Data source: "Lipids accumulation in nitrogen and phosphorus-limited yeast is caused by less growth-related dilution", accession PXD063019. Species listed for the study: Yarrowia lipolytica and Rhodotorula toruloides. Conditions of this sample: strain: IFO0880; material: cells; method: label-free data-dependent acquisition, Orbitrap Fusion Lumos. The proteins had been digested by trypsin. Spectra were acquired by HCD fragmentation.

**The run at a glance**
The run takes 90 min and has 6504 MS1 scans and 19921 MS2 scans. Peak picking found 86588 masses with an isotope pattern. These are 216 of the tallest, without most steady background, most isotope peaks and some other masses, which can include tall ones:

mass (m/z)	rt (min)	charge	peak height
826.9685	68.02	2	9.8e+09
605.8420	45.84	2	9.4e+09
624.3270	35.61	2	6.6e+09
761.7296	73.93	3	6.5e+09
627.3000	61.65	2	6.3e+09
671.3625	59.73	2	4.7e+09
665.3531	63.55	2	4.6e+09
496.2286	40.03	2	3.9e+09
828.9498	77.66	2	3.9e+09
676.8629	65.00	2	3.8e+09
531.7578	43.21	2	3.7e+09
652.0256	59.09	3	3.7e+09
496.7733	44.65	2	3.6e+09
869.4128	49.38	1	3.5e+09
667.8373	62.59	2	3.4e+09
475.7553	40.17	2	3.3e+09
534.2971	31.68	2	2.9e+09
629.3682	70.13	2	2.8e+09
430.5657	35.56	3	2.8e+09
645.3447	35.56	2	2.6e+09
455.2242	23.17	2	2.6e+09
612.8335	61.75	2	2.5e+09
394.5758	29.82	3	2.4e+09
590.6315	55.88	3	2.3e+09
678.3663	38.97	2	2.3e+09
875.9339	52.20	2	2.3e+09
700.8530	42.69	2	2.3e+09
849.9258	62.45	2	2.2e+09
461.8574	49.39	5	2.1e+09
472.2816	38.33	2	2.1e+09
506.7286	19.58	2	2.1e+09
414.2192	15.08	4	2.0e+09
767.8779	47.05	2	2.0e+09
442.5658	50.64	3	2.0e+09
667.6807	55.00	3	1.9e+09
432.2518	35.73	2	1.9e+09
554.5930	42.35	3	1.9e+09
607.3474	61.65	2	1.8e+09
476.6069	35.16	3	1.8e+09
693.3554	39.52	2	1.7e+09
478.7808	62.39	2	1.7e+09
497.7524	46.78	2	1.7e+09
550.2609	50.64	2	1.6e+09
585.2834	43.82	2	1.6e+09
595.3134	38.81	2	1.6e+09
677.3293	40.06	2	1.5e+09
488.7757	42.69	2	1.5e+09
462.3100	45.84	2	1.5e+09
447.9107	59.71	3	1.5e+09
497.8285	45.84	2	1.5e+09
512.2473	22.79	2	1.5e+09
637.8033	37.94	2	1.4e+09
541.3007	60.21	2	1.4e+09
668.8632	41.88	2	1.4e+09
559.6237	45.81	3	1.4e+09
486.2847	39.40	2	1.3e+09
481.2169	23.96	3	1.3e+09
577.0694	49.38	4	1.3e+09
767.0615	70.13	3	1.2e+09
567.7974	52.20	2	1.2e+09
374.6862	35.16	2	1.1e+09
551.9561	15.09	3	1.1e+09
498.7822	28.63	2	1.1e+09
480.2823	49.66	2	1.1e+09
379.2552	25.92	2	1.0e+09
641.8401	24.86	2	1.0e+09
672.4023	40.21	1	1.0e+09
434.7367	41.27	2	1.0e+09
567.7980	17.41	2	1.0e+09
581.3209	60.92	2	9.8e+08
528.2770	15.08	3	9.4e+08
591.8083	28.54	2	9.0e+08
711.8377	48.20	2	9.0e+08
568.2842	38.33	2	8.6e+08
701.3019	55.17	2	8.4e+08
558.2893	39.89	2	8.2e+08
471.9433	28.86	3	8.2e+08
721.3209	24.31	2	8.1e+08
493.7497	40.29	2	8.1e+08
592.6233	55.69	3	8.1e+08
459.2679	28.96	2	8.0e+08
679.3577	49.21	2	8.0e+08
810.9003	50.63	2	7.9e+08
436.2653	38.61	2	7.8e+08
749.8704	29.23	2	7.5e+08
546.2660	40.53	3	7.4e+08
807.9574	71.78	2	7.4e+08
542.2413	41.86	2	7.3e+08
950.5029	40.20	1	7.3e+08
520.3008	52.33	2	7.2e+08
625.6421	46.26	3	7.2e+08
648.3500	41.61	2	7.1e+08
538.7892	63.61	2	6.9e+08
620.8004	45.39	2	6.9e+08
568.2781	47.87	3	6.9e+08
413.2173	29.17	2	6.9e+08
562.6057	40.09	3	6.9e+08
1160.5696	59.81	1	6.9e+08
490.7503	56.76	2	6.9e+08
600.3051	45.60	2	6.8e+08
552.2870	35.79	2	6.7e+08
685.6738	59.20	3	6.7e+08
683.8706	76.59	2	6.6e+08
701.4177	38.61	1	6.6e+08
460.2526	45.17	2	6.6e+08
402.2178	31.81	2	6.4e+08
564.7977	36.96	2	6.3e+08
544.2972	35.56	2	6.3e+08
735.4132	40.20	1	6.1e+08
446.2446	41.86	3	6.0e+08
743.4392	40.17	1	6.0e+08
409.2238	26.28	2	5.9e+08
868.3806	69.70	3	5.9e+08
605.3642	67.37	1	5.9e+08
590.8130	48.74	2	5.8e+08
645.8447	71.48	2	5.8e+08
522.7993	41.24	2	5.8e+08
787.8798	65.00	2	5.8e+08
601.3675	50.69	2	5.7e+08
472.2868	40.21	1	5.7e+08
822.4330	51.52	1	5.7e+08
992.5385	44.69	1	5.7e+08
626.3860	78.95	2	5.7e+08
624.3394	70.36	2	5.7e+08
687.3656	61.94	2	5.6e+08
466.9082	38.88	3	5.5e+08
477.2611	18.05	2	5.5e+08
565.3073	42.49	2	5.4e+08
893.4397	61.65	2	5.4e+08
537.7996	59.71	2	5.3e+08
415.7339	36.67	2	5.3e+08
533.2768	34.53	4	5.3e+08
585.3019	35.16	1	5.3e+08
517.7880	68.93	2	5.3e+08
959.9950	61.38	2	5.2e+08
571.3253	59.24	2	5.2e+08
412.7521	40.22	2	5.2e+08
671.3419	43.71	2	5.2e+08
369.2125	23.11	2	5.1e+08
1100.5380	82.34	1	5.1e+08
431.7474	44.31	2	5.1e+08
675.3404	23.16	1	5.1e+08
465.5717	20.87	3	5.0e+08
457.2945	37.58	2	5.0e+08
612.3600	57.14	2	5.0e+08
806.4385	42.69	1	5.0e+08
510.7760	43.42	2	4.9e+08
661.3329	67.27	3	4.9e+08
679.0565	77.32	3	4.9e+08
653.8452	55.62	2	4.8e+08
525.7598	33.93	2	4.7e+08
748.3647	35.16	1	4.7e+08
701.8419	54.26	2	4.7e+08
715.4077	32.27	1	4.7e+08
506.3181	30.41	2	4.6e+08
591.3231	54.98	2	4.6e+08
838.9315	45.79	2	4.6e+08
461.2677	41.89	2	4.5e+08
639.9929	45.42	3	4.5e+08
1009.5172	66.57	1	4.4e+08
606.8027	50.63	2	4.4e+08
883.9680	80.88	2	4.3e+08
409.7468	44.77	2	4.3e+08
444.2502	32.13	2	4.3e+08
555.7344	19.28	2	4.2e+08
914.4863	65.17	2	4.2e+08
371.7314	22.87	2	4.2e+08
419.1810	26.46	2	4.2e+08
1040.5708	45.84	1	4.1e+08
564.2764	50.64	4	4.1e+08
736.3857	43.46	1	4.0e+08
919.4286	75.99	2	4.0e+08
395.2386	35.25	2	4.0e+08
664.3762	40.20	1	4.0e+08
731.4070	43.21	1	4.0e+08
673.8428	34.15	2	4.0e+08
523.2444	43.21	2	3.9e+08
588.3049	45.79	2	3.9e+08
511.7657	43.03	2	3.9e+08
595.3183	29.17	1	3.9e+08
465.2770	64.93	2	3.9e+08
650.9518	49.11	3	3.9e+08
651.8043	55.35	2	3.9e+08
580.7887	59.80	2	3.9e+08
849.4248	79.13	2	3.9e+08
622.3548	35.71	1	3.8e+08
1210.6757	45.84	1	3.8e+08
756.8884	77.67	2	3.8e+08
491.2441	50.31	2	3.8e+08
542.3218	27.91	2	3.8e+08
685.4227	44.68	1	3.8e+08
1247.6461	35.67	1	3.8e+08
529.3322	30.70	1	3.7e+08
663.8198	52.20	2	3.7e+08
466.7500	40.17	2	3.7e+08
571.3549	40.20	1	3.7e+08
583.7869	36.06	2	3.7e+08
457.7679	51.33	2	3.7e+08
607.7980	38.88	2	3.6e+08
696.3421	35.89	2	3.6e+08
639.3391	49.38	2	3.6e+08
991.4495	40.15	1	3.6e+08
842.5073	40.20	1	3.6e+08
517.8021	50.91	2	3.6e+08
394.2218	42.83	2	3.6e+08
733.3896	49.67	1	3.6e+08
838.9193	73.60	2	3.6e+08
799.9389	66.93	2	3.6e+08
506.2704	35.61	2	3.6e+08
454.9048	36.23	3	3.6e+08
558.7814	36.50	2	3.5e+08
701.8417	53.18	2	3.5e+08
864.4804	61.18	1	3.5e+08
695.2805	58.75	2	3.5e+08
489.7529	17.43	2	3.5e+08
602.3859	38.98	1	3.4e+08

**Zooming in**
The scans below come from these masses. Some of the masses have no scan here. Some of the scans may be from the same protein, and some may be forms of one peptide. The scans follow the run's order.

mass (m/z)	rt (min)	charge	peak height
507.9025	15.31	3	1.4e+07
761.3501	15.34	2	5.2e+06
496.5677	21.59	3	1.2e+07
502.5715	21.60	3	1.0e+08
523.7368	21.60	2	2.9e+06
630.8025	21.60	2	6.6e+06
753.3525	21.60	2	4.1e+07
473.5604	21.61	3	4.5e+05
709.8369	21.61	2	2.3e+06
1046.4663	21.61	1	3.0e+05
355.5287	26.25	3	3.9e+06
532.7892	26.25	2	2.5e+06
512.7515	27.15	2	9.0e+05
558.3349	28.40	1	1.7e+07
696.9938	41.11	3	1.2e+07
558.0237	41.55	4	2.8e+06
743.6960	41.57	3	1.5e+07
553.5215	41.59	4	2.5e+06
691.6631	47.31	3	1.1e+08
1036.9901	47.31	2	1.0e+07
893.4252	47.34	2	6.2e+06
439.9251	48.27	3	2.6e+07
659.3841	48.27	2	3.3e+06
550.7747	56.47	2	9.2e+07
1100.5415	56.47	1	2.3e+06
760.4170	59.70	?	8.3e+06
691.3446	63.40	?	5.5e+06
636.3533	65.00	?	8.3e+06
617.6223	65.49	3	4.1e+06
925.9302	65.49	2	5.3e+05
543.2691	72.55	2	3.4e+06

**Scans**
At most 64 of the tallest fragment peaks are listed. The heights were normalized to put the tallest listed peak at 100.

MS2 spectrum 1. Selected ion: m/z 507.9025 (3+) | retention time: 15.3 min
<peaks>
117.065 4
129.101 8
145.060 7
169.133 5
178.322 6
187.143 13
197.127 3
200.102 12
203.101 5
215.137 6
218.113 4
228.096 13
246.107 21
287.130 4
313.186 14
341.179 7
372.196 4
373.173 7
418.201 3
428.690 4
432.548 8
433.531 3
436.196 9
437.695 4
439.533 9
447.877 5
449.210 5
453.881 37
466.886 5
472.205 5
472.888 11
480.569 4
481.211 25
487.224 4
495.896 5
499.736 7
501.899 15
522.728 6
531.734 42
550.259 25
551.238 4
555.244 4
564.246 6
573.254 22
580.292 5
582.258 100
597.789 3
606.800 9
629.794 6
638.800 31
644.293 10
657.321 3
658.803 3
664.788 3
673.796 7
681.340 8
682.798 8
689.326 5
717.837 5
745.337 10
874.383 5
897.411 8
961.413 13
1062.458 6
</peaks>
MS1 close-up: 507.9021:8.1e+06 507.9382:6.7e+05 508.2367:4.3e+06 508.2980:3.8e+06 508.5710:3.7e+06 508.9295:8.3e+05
Peak labels:
ion	m/z
a2	117.065
b2	145.060
internal TL-28	187.143
internal TL-18	197.127
internal TT	203.101
internal TL	215.137
a3	218.113
b3-18	228.096
b3	246.107
y4^2	287.130
b4-18	341.179
y3-64	372.196
y6^2	373.173
y7-18^2	428.690
y3	436.196
y7^2	437.695
y8-64^2	449.210
y8-18^2	472.205
y8^2	481.211
y9-64^2	499.736
parent-18^3	501.899
y9-18^2	522.728
y9^2	531.734
y10-64^2	550.259
y4-18	555.244
y4	573.254
y5-64	580.292
y10^2	582.258
y11-64^2	606.800
y11-18^2	629.794
y11^2	638.800
y5	644.293
y12-64^2	657.321
y6-64	681.340
y12^2	689.326
y13^2	717.837
y6	745.337
y7	874.383
y8-64	897.411
y8	961.413
y9	1062.458
Putative peptide: SGTLTTSETAHNM[Oxidation]R
Confidence: firm, 99%
Other candidates: none

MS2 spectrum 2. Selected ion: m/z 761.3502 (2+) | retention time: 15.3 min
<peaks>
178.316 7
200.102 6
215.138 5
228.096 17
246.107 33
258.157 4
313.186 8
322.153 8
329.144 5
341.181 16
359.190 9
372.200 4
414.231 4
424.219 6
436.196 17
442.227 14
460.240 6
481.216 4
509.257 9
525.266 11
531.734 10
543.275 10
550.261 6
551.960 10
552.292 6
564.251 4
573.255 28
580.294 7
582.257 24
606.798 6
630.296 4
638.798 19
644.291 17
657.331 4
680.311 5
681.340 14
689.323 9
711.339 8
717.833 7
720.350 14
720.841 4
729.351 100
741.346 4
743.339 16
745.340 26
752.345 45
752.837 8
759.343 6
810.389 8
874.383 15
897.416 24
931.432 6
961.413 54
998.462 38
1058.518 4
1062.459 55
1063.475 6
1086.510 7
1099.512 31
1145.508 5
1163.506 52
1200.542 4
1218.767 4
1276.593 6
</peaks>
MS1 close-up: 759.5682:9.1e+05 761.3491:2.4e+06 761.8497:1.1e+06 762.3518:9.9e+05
The same neutral mass as scan 1, at another charge and at about the same time. Recurring here: that scan's y7, y8, y9, y9^2, y10^2, y11^2, y12^2 and y13^2.
Peak labels:
ion	m/z
internal TL	215.138
b3-18	228.096
b3	246.107
y2-64	258.157
y2	322.153
b4-18	341.181
b4	359.190
y3-64	372.200
y3	436.196
b5-18	442.227
b5	460.240
y4-64	509.257
y9^2	531.734
b6-18	543.275
y10-64^2	550.261
y4	573.255
y5-64	580.294
y10^2	582.257
y11-64^2	606.798
y11^2	638.798
y5	644.291
y12-18^2	680.311
y6-64	681.340
y12^2	689.323
y13^2	717.833
parent-64^2	729.351
y6	745.340
parent-18^2	752.345
parent-17^2	752.837
b8-18	759.343
y7	874.383
y8-64	897.416
b10-18	931.432
y8	961.413
y9-64	998.462
y9	1062.459
b11	1086.510
y10-64	1099.512
y10-18	1145.508
y10	1163.506
b12	1200.542
y11	1276.593
Putative peptide: SGTLTTSETAHNM[Oxidation]R
Confidence: firm, 99%
Other candidates: none

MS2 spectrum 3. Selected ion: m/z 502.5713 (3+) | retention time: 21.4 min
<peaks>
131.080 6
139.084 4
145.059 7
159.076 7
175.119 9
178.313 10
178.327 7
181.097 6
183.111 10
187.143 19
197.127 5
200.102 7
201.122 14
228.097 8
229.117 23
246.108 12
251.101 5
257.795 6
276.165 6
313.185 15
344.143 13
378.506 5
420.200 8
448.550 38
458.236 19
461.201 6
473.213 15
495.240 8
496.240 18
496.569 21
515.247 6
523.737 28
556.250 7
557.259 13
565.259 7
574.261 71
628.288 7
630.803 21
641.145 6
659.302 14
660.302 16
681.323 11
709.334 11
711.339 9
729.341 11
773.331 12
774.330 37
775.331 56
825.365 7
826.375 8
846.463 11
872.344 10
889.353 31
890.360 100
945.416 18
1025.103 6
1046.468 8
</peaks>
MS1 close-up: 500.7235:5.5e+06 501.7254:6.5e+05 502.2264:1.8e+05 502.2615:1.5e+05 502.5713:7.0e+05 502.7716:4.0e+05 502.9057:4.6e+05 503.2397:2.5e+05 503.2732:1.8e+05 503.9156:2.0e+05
Compared with scan 1, this peptide measures about 15.99 Da lighter. Shared peaks include scan 1's b2 and b3. Moved by the same mass: that scan's y3 to 420.200, y4 to 557.259, y5 to 628.288, y6 to 729.341, y8 to 945.416.
Peak labels:
ion	m/z
b2	145.059
y1	175.119
b3-18	228.097
b3	246.108
y3	420.200
y8^2	473.213
parent-18^3	496.569
y9^2	523.737
y4	557.259
y10-18^2	565.259
y10^2	574.261
y5	628.288
y11^2	630.803
y12^2	681.323
y6-18	711.339
y6	729.341
y8	945.416
y9	1046.468
Putative peptide: SGTLTTSETAHNMR
Confidence: firm, 99%
Other candidates: none

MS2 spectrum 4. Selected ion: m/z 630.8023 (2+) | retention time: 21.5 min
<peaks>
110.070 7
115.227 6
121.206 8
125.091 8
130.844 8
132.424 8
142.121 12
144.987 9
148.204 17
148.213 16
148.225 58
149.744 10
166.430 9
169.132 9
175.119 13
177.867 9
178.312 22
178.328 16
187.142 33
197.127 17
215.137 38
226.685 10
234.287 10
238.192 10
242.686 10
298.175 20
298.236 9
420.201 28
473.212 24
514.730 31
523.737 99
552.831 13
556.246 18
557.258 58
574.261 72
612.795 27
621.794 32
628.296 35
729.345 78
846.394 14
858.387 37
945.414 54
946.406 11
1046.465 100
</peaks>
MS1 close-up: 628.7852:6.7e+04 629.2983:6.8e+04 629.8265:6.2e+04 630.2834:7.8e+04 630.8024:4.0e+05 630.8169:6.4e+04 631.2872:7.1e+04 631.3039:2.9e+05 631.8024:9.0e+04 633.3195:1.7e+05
Against scan 3, the neutral mass is about 245.10 Da lighter. The two peak together, so the shorter may have broken off the longer in the ion source. The peaks in common include that scan's y4, y5, y6, y8, y8^2, y9, y9^2 and y10^2.
Peak labels:
ion	m/z
immonium H	110.070
y1	175.119
a2	187.142
b2-18	197.127
b2	215.137
b3-18	298.175
y3	420.201
y8^2	473.212
y9-18^2	514.730
y9^2	523.737
y4	557.258
y10^2	574.261
parent-18^2	621.794
y5	628.296
y6	729.345
y7	858.387
y8	945.414
y9	1046.465
Putative peptide: LTTSETAHNMR
Confidence: firm, 99%
Other candidates: none

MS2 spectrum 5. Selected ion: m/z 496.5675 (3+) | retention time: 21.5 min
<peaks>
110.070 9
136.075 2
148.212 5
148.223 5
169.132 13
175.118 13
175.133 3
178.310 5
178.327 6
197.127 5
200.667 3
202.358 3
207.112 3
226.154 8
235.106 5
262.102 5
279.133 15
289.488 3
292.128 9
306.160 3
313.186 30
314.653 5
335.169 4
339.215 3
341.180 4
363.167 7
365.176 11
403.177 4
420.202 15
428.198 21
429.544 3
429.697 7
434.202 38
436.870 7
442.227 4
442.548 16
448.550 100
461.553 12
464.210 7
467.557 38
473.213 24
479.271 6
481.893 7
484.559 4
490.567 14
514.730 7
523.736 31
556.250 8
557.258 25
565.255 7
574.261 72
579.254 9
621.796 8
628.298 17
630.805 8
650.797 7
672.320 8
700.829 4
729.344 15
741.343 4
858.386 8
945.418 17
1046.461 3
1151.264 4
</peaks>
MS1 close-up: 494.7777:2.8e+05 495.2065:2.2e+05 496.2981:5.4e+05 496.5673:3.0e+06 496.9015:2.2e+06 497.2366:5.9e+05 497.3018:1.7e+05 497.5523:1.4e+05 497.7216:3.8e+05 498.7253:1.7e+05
Peak labels:
ion	m/z
immonium H	110.070
internal T[Dehydrated]L-28	169.132
y1	175.118
internal T[Dehydrated]L	197.127
y4^2	279.133
y2	306.160
a4	313.186
y5^2	314.653
b4	341.180
y6^2	365.176
y3-17	403.177
y3	420.202
y7^2	429.697
b5	442.227
y12^3	448.550
y8-18^2	464.210
y13^3	467.557
y8^2	473.213
parent-18^3	490.567
y9-18^2	514.730
y9^2	523.736
y4	557.258
y10-18^2	565.255
y10^2	574.261
y11-18^2	621.796
y5	628.298
y11^2	630.805
y12^2	672.320
y13^2	700.829
y6	729.344
b8-18	741.343
y7	858.386
y8	945.418
y9	1046.461
Putative peptide: SGT[Dehydrated]LTTSETAHNMR
Confidence: tentative, 50%
Other candidates: SGTLT[Dehydrated]TSETAHNMR (speculative, 35%)
Same sequence; the site is what is uncertain.

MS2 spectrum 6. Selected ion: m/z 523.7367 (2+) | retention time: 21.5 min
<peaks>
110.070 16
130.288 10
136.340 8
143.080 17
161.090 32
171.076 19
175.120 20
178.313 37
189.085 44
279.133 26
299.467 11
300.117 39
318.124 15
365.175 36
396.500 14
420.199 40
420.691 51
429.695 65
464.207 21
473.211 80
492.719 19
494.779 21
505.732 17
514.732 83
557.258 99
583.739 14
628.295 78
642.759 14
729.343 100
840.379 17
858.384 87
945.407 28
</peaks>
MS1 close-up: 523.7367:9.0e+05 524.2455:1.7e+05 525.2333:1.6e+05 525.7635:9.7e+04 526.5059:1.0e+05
Compared with scan 4, this peptide measures about 214.13 Da lighter. The two peak together, so the shorter may have broken off the longer in the ion source. Shared peaks include scan 4's y1, y3, y4, y5, y6, y7, y8 and y8^2.
Peak labels:
ion	m/z
immonium H	110.070
a2	161.090
b2-18	171.076
y1	175.120
b2	189.085
y4^2	279.133
b3-18	300.117
b3	318.124
y6^2	365.175
y3	420.199
y7-18^2	420.691
y7^2	429.695
y8-18^2	464.207
y8^2	473.211
parent-18^2	514.732
y4	557.258
y5	628.295
y6	729.343
y7-18	840.379
y7	858.384
y8	945.407
Putative peptide: TSETAHNMR
Confidence: firm, 99%
Other candidates: none

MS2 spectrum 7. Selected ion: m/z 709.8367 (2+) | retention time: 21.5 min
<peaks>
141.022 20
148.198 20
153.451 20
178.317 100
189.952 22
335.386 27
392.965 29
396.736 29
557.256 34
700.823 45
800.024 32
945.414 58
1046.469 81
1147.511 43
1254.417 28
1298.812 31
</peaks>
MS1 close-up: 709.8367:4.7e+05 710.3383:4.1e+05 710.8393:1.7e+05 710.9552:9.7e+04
Compared with scan 3, this peptide measures about 87.03 Da lighter. The two peak together, so the shorter may have broken off the longer in the ion source. Shared peaks include that scan's y4, y8 and y9.
Peak labels:
ion	m/z
y4	557.256
parent-18^2	700.823
y8	945.414
y9	1046.469
y10	1147.511
Putative peptide: GTLTTSETAHNMR
Confidence: good, 90%
Other candidates: none

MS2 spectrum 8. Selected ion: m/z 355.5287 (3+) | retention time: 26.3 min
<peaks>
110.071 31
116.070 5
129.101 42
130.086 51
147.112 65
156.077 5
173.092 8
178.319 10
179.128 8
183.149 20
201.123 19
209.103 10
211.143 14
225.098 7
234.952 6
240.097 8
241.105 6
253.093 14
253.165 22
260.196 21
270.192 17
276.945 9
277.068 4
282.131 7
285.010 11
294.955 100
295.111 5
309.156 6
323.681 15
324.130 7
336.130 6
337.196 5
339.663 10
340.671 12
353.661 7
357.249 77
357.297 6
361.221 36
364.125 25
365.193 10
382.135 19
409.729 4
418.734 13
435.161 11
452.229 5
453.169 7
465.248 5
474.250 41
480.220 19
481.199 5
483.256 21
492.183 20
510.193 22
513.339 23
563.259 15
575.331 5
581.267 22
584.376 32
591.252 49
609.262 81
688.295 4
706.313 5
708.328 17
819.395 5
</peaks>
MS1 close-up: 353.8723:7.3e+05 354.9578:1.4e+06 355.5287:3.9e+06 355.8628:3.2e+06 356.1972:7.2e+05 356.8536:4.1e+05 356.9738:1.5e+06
Peak labels:
ion	m/z
immonium H	110.071
y1-18	129.101
y1-17	130.086
y1	147.112
y3^2	179.128
internal PL-28	183.149
a2	201.123
internal HA	209.103
internal PL	211.143
internal DH-28	225.098
b4^2	241.105
internal DH	253.093
y2	260.196
internal DHA	324.130
y3	357.249
y7^2	361.221
internal EDH-18	364.125
internal HAGV	365.193
internal EDH	382.135
y8-18^2	409.729
y8^2	418.734
internal EDHA	453.169
y9-18^2	474.250
b4	481.199
y9^2	483.256
y5	513.339
a6	581.267
y6	584.376
b6-18	591.252
b6	609.262
b7	708.328
Putative peptide: VEDHAGVPLK
Confidence: firm, 99%
Other candidates: none

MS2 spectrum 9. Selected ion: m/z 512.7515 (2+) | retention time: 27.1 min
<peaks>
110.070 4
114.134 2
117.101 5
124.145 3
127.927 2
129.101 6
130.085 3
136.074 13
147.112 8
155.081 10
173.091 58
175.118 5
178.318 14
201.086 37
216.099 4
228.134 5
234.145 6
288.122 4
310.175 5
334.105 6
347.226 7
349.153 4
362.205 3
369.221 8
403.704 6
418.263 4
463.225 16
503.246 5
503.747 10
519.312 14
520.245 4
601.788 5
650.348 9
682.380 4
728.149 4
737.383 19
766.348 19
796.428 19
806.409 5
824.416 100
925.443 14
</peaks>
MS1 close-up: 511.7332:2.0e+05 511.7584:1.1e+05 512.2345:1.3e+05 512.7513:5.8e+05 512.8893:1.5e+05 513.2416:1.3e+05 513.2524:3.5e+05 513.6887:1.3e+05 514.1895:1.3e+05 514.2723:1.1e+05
Peak labels:
ion	m/z
y1-18	129.101
y1-17	130.085
y1	147.112
a2	173.091
b2	201.086
y2	234.145
b3	288.122
y3	347.226
y8-18^2	403.704
y4	418.263
parent-18^2	503.747
y5	519.312
y6	650.348
y7	737.383
y8-18	806.409
y8	824.416
Putative peptide: AESSMTALSK
Confidence: firm, 99%
Other candidates: none

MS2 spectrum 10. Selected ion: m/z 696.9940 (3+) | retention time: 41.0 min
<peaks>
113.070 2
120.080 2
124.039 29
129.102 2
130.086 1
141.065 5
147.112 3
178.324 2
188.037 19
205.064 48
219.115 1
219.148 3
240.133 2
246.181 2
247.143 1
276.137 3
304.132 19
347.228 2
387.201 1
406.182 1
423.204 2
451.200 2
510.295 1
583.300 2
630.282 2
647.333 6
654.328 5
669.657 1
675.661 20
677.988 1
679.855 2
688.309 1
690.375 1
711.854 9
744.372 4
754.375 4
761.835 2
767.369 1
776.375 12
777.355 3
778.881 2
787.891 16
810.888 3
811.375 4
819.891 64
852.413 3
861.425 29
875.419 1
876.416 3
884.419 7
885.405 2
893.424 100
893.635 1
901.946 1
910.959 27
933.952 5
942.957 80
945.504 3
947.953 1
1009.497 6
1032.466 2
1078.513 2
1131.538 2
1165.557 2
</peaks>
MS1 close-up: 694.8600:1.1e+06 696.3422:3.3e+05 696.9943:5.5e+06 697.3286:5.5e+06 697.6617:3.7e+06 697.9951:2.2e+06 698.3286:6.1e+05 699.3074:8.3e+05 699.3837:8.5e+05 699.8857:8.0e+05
Peak labels:
ion	m/z
immonium F	120.080
y1-18	129.102
y1-17	130.086
b2-64	141.065
y1	147.112
b2	205.064
internal VF-28	219.148
b3-64	240.133
y2	246.181
internal VF	247.143
a3	276.137
b3	304.132
y3	347.228
b4-64	387.201
a4	423.204
b4	451.200
y4	510.295
y10^2	583.300
y11^2	647.333
parent-64^3	675.661
y17^3	677.988
y12-64^2	679.855
y6-64	690.375
y12^2	711.854
y13-64^2	744.372
y6	754.375
y13-18^2	767.369
y13^2	776.375
y14-64^2	787.891
y14-18^2	810.888
y14-17^2	811.375
y14^2	819.891
y15-64^2	861.425
y15-18^2	884.419
y15^2	893.424
y16-64^2	910.959
y16-18^2	933.952
y16^2	942.957
y9-64	945.504
y9	1009.497
Putative peptide: GM[Oxidation]VFSEEQRPGTPM[Oxidation]YTVK
Confidence: firm, 99%
Other candidates: none

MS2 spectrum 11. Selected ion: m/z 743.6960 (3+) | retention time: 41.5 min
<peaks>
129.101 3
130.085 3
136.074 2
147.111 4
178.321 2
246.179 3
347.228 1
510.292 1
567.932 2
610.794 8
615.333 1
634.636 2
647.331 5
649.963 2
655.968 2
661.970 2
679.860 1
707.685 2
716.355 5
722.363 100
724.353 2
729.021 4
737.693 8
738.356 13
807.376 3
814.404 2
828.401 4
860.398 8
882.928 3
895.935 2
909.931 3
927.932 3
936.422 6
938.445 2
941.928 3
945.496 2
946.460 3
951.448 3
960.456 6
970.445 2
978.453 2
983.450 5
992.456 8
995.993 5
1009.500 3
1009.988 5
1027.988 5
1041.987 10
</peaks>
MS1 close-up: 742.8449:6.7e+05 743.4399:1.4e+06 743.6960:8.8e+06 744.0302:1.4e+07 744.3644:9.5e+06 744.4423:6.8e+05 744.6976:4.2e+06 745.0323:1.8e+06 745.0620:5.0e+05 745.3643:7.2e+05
Compared with scan 10, this peptide measures about 140.11 Da heavier. The peaks in common include that scan's y1, y2, y3, y4, y9 and y11^2.
Peak labels:
ion	m/z
y1-18	129.101
y1-17	130.085
immonium Y	136.074
y1	147.111
y2	246.179
y3	347.228
y4	510.292
b10^2	610.794
y11-64^2	615.333
y11^2	647.331
parent-64^3	722.363
parent-18^3	737.693
b13^2	738.356
b7	807.376
b15^2	860.398
b8	936.422
b16^2	941.928
y9-64	945.496
b17-18^2	983.450
b17^2	992.456
y9	1009.500
y18-18^2	1027.988
b18^2	1041.987
Putative peptide: RGMVFSEEQRPGTPM[Oxidation]YTVK
Confidence: good, 90%
Other candidates: none

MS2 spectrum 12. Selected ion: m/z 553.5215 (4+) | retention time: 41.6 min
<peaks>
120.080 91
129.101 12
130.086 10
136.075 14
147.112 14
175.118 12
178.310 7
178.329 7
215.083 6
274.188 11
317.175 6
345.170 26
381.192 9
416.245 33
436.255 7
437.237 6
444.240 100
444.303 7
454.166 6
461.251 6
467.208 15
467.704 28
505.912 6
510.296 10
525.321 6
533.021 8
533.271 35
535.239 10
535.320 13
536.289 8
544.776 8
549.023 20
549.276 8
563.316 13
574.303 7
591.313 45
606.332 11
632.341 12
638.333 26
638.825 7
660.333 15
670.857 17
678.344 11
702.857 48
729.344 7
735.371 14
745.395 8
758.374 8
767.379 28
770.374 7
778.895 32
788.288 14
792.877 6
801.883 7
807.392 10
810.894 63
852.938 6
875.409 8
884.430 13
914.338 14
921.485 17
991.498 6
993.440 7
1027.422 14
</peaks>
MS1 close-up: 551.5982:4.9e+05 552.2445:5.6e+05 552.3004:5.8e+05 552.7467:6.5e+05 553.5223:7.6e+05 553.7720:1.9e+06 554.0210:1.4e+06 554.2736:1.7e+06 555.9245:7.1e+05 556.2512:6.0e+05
Relative to scan 11, this peptide measures about 18.01 Da lighter. Shared peaks include that scan's b7, y1 and y4. Shifted by that mass, divided by the ion's charge: scan 11's b13^2 to 729.344, y9 to 991.498, y11^2 to 638.333.
Peak labels:
ion	m/z
immonium F	120.080
y1-18	129.101
y1-17	130.086
immonium Y	136.075
y1	147.112
a3	317.175
b3	345.170
a4	416.245
b4	444.240
y4	510.296
parent-18^4	549.023
parent-17^4	549.276
a5	563.316
y10^2	574.303
b5	591.313
y11-64^2	606.332
y11^2	638.333
b6-18	660.333
y12-64^2	670.857
b6	678.344
y12^2	702.857
b13^2	729.344
y13-18^2	758.374
y13^2	767.379
y14-64^2	778.895
y14-18^2	801.883
b7	807.392
y14^2	810.894
y15-18^2	875.409
y15^2	884.430
y9	991.498
Putative peptide: RGMVFSEEQRPGT[Dehydrated]PM[Oxidation]YTVK
Confidence: fair, 75%
Other candidates: RGMVFSEEQRP[Oxidation]GT[Dehydrated]PMYTVK (speculative, 10%)
Same sequence; the site is what is uncertain.

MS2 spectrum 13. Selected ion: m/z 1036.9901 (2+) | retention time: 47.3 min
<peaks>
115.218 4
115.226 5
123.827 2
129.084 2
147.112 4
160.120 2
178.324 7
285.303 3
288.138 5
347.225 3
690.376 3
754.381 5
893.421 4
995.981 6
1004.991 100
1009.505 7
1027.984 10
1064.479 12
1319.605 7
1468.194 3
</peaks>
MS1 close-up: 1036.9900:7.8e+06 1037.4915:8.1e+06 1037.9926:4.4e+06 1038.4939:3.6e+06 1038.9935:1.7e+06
Relative to scan 10, the neutral mass is about 15.99 Da lighter. The peaks in common include scan 10's y1, y3, y6, y9 and y15^2. Moved by the same mass: that scan's b3 to 288.138.
Peak labels:
ion	m/z
y1	147.112
b3	288.138
y3	347.225
y6	754.381
y15^2	893.421
parent-64^2	1004.991
y9	1009.505
parent-18^2	1027.984
b9	1064.479
b12	1319.605
Putative peptide: GMVFSEEQRPGTPM[Oxidation]YTVK
Confidence: good, 90%
Other candidates: none

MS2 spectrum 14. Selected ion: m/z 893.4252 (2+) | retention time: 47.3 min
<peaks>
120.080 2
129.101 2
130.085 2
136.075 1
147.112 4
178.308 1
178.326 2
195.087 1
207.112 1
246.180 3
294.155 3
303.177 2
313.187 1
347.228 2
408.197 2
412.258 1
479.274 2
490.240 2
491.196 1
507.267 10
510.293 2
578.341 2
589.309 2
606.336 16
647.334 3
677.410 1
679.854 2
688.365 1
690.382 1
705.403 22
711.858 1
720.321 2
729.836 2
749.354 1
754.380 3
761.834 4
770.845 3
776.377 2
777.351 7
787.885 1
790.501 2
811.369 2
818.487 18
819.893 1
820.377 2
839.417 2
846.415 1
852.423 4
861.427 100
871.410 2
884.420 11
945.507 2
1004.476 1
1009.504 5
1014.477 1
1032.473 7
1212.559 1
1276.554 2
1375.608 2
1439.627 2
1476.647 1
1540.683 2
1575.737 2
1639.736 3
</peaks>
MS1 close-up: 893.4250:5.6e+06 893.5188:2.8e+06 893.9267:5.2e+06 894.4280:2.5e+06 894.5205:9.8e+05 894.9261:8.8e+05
Against scan 13, this peptide measures about 287.13 Da lighter. The two peak together, so the shorter may have broken off the longer in the ion source. Recurring here: scan 13's y1, y3, y6 and y9. Moved by the same mass: scan 13's b9 to 777.351 (b6 here), b12 to 1032.473 (b9 here).
Peak labels:
ion	m/z
immonium F	120.080
y1-18	129.101
y1-17	130.085
immonium Y	136.075
y1	147.112
a2	207.112
y2	246.180
y3	347.228
y4	510.293
y11^2	647.334
y12-64^2	679.854
y6-64	690.382
y12^2	711.858
b12^2	720.321
a6	749.354
y6	754.380
b13-18^2	761.834
b13^2	770.845
y13^2	776.377
b6	777.351
b14-18^2	811.369
y14^2	819.893
b14^2	820.377
parent-64^2	861.427
parent-18^2	884.420
y9-64	945.507
a9	1004.476
y9	1009.504
b9-18	1014.477
b9	1032.473
b11-64	1212.559
b11	1276.554
b12	1439.627
b13	1540.683
b14-64	1575.737
b14	1639.736
Putative peptide: FSEEQRPGTPM[Oxidation]YTVK
Confidence: good, 95%
Other candidates: none

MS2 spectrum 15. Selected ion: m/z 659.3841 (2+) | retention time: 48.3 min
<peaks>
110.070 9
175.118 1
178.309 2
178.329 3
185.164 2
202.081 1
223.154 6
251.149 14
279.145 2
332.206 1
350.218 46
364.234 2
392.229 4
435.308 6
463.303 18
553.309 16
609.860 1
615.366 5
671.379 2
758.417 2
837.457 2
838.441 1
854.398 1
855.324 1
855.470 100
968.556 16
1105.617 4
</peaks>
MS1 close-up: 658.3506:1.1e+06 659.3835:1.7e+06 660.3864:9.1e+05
Peak labels:
ion	m/z
immonium H	110.070
y1	175.118
a2	185.164
internal IH-28	223.154
internal IH	251.149
b3-18	332.206
b3	350.218
internal IHL	364.234
a4	435.308
b4	463.303
y10^2	553.309
y11^2	609.860
y6	671.379
y7	758.417
y8-18	837.457
y8-17	838.441
y8	855.470
y9	968.556
y10	1105.617
Putative peptide: VIHLPSPVTAQR
Confidence: firm, 99%
Other candidates: none

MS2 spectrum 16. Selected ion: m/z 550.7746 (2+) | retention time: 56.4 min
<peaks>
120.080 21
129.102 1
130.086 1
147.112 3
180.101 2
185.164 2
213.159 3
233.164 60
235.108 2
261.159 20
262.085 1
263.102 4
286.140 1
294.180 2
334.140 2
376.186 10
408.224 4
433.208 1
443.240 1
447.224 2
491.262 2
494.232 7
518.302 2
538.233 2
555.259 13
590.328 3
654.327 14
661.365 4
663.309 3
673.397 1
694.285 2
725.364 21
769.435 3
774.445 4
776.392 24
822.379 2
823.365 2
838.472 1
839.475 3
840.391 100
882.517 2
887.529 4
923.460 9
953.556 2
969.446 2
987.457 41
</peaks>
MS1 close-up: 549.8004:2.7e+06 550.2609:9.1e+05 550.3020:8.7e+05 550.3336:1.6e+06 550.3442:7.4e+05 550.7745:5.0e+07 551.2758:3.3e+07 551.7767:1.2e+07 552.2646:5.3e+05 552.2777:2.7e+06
Peak labels:
ion	m/z
immonium F	120.080
y1-18	129.102
y1-17	130.086
y1	147.112
a2	233.164
internal FD-28	235.108
b2	261.159
internal M[Oxidation]N	262.085
internal FD	263.102
internal DAV	286.140
y2	294.180
internal FDA	334.140
b3	376.186
y3	408.224
internal FDAV	433.208
b4	447.224
y4-64	491.262
y8^2	494.232
y4-17	538.233
y4	555.259
y5-64	590.328
y5	654.327
y6-64	661.365
y6	725.364
y7-64	776.392
y7-18	822.379
y7-17	823.365
y7	840.391
y8-64	923.460
y8-18	969.446
y8	987.457
Putative peptide: IFDAVM[Oxidation]NFK
Confidence: firm, 99%
Other candidates: none

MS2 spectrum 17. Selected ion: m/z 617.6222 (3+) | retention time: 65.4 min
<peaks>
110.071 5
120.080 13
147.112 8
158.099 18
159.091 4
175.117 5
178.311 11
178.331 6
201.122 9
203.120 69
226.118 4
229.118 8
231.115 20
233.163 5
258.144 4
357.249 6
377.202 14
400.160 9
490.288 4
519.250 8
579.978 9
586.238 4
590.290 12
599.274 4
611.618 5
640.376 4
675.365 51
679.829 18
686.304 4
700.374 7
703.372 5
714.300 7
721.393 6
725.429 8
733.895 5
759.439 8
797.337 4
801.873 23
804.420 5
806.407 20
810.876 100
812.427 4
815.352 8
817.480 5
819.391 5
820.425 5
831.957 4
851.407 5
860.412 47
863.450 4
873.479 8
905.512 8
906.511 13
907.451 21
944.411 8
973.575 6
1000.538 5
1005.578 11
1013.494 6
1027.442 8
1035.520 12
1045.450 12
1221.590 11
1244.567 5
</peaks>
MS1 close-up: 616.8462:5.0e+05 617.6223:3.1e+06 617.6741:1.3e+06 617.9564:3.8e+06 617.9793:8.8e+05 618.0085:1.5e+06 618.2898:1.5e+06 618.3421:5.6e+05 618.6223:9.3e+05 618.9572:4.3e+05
Peak labels:
ion	m/z
immonium H	110.071
immonium F	120.080
y1	147.112
immonium W	159.091
a2	203.120
b2	231.115
y2-18	258.144
y3	377.202
internal FDH	400.160
y4	490.288
internal FDHW	586.238
parent-18^3	611.618
y7	675.365
y12^2	679.829
y14-18^2	801.873
y8	806.407
y14^2	810.876
y15-18^2	851.407
y15^2	860.412
y9	907.451
b7	944.411
b8-18	1027.442
y10	1035.520
b8	1045.450
y11	1221.590
Putative peptide: MVFDHWQTMGGAITEK
Confidence: firm, 99%
Other candidates: none

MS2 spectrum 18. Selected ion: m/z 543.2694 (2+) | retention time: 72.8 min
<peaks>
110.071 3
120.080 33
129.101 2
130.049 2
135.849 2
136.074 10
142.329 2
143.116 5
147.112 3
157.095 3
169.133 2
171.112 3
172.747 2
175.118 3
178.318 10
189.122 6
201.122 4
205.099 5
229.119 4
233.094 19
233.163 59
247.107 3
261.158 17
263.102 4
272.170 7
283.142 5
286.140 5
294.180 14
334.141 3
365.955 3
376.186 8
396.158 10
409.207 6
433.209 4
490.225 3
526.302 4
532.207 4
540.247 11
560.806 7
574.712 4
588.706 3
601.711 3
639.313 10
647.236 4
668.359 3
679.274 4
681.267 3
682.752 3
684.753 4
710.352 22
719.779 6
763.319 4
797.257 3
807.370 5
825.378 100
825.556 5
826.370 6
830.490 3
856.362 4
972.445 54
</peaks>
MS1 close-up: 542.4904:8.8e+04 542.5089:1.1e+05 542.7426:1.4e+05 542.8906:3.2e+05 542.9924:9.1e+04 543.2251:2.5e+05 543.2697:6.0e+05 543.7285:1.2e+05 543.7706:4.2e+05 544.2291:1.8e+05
Against scan 16, the neutral mass is about 15.01 Da lighter. The peaks in common include scan 16's b2, b3, y1 and y2. Moved by the same mass: that scan's y4 to 540.247, y5 to 639.313, y6 to 710.352, y7 to 825.378, y8 to 972.445.
Peak labels:
ion	m/z
immonium F	120.080
y1-18	129.101
internal AV-28	143.116
y1	147.112
internal AV	171.112
a2	233.163
b2	261.158
internal FD	263.102
internal DAV	286.140
y2	294.180
internal FDA	334.141
b3	376.186
y3	409.207
internal FDAV	433.209
y4	540.247
y5	639.313
y6	710.352
y7-18	807.370
y7	825.378
y8	972.445
Putative peptide: IFDAVMN[Deamidated]FK
Confidence: firm, 99%
Other candidates: none

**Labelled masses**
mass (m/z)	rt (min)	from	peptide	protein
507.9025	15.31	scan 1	SGTLTTSETAHNM[Oxidation]R	Elongation factor 2 (A0A2T0AAN7)
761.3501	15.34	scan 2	SGTLTTSETAHNM[Oxidation]R	Elongation factor 2 (A0A2T0AAN7)
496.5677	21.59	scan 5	SGT[Dehydrated]LTTSETAHNMR (site uncertain)	Elongation factor 2 (A0A2T0AAN7)
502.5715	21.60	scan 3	SGTLTTSETAHNMR	Elongation factor 2 (A0A2T0AAN7)
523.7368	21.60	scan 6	TSETAHNMR	Elongation factor 2 (A0A2T0AAN7)
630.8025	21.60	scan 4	LTTSETAHNMR	Elongation factor 2 (A0A2T0AAN7)
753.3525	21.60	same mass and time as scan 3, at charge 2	SGTLTTSETAHNMR	Elongation factor 2 (A0A2T0AAN7)
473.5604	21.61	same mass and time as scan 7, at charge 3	GTLTTSETAHNMR	Elongation factor 2 (A0A2T0AAN7)
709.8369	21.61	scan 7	GTLTTSETAHNMR	Elongation factor 2 (A0A2T0AAN7)
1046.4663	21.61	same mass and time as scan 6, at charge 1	TSETAHNMR	Elongation factor 2 (A0A2T0AAN7)
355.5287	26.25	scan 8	VEDHAGVPLK	Elongation factor 2 (A0A2T0AAN7)
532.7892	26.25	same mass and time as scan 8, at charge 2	VEDHAGVPLK	Elongation factor 2 (A0A2T0AAN7)
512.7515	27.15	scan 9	AESSMTALSK	Elongation factor 2 (A0A2T0AAN7)
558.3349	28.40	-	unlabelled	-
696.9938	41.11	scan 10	GM[Oxidation]VFSEEQRPGTPM[Oxidation]YTVK	Elongation factor 2 (A0A2T0AAN7)
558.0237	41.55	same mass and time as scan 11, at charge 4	RGMVFSEEQRPGTPM[Oxidation]YTVK	Elongation factor 2 (A0A2T0AAN7)
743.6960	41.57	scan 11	RGMVFSEEQRPGTPM[Oxidation]YTVK	Elongation factor 2 (A0A2T0AAN7)
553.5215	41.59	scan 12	RGMVFSEEQRPGT[Dehydrated]PM[Oxidation]YTVK (uncertain)	Elongation factor 2 (A0A2T0AAN7), if the peptide is right
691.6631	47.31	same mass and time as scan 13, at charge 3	GMVFSEEQRPGTPM[Oxidation]YTVK	Elongation factor 2 (A0A2T0AAN7)
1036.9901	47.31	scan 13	GMVFSEEQRPGTPM[Oxidation]YTVK	Elongation factor 2 (A0A2T0AAN7)
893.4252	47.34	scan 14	FSEEQRPGTPM[Oxidation]YTVK	Elongation factor 2 (A0A2T0AAN7)
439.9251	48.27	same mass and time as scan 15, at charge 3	VIHLPSPVTAQR	Elongation factor 2 (A0A2T0AAN7)
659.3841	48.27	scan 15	VIHLPSPVTAQR	Elongation factor 2 (A0A2T0AAN7)
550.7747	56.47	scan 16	IFDAVM[Oxidation]NFK	Elongation factor 2 (A0A2T0AAN7)
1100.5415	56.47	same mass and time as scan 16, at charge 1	IFDAVM[Oxidation]NFK	Elongation factor 2 (A0A2T0AAN7)
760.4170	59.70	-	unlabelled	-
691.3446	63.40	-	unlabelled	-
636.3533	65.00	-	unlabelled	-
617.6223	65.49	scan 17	MVFDHWQTMGGAITEK	Elongation factor 2 (A0A2T0AAN7)
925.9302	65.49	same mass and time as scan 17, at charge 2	MVFDHWQTMGGAITEK	Elongation factor 2 (A0A2T0AAN7)
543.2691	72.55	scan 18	IFDAVMN[Deamidated]FK	Elongation factor 2 (A0A2T0AAN7)

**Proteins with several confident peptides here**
- Scans 1, 2, 3, 4, 5, 6, 7, 8, 9, 10, 11, 13, 14, 15, 16, 17 and 18: 12 peptides of Elongation factor 2 (AAT19DRAFT_14093, A0A2T0AAN7). These scans cover residues 328-336, 383-394, 510-523, 590-599, 613-622, 795-813 and 840-855 of its 886 residues. Scan 12 may belong here too.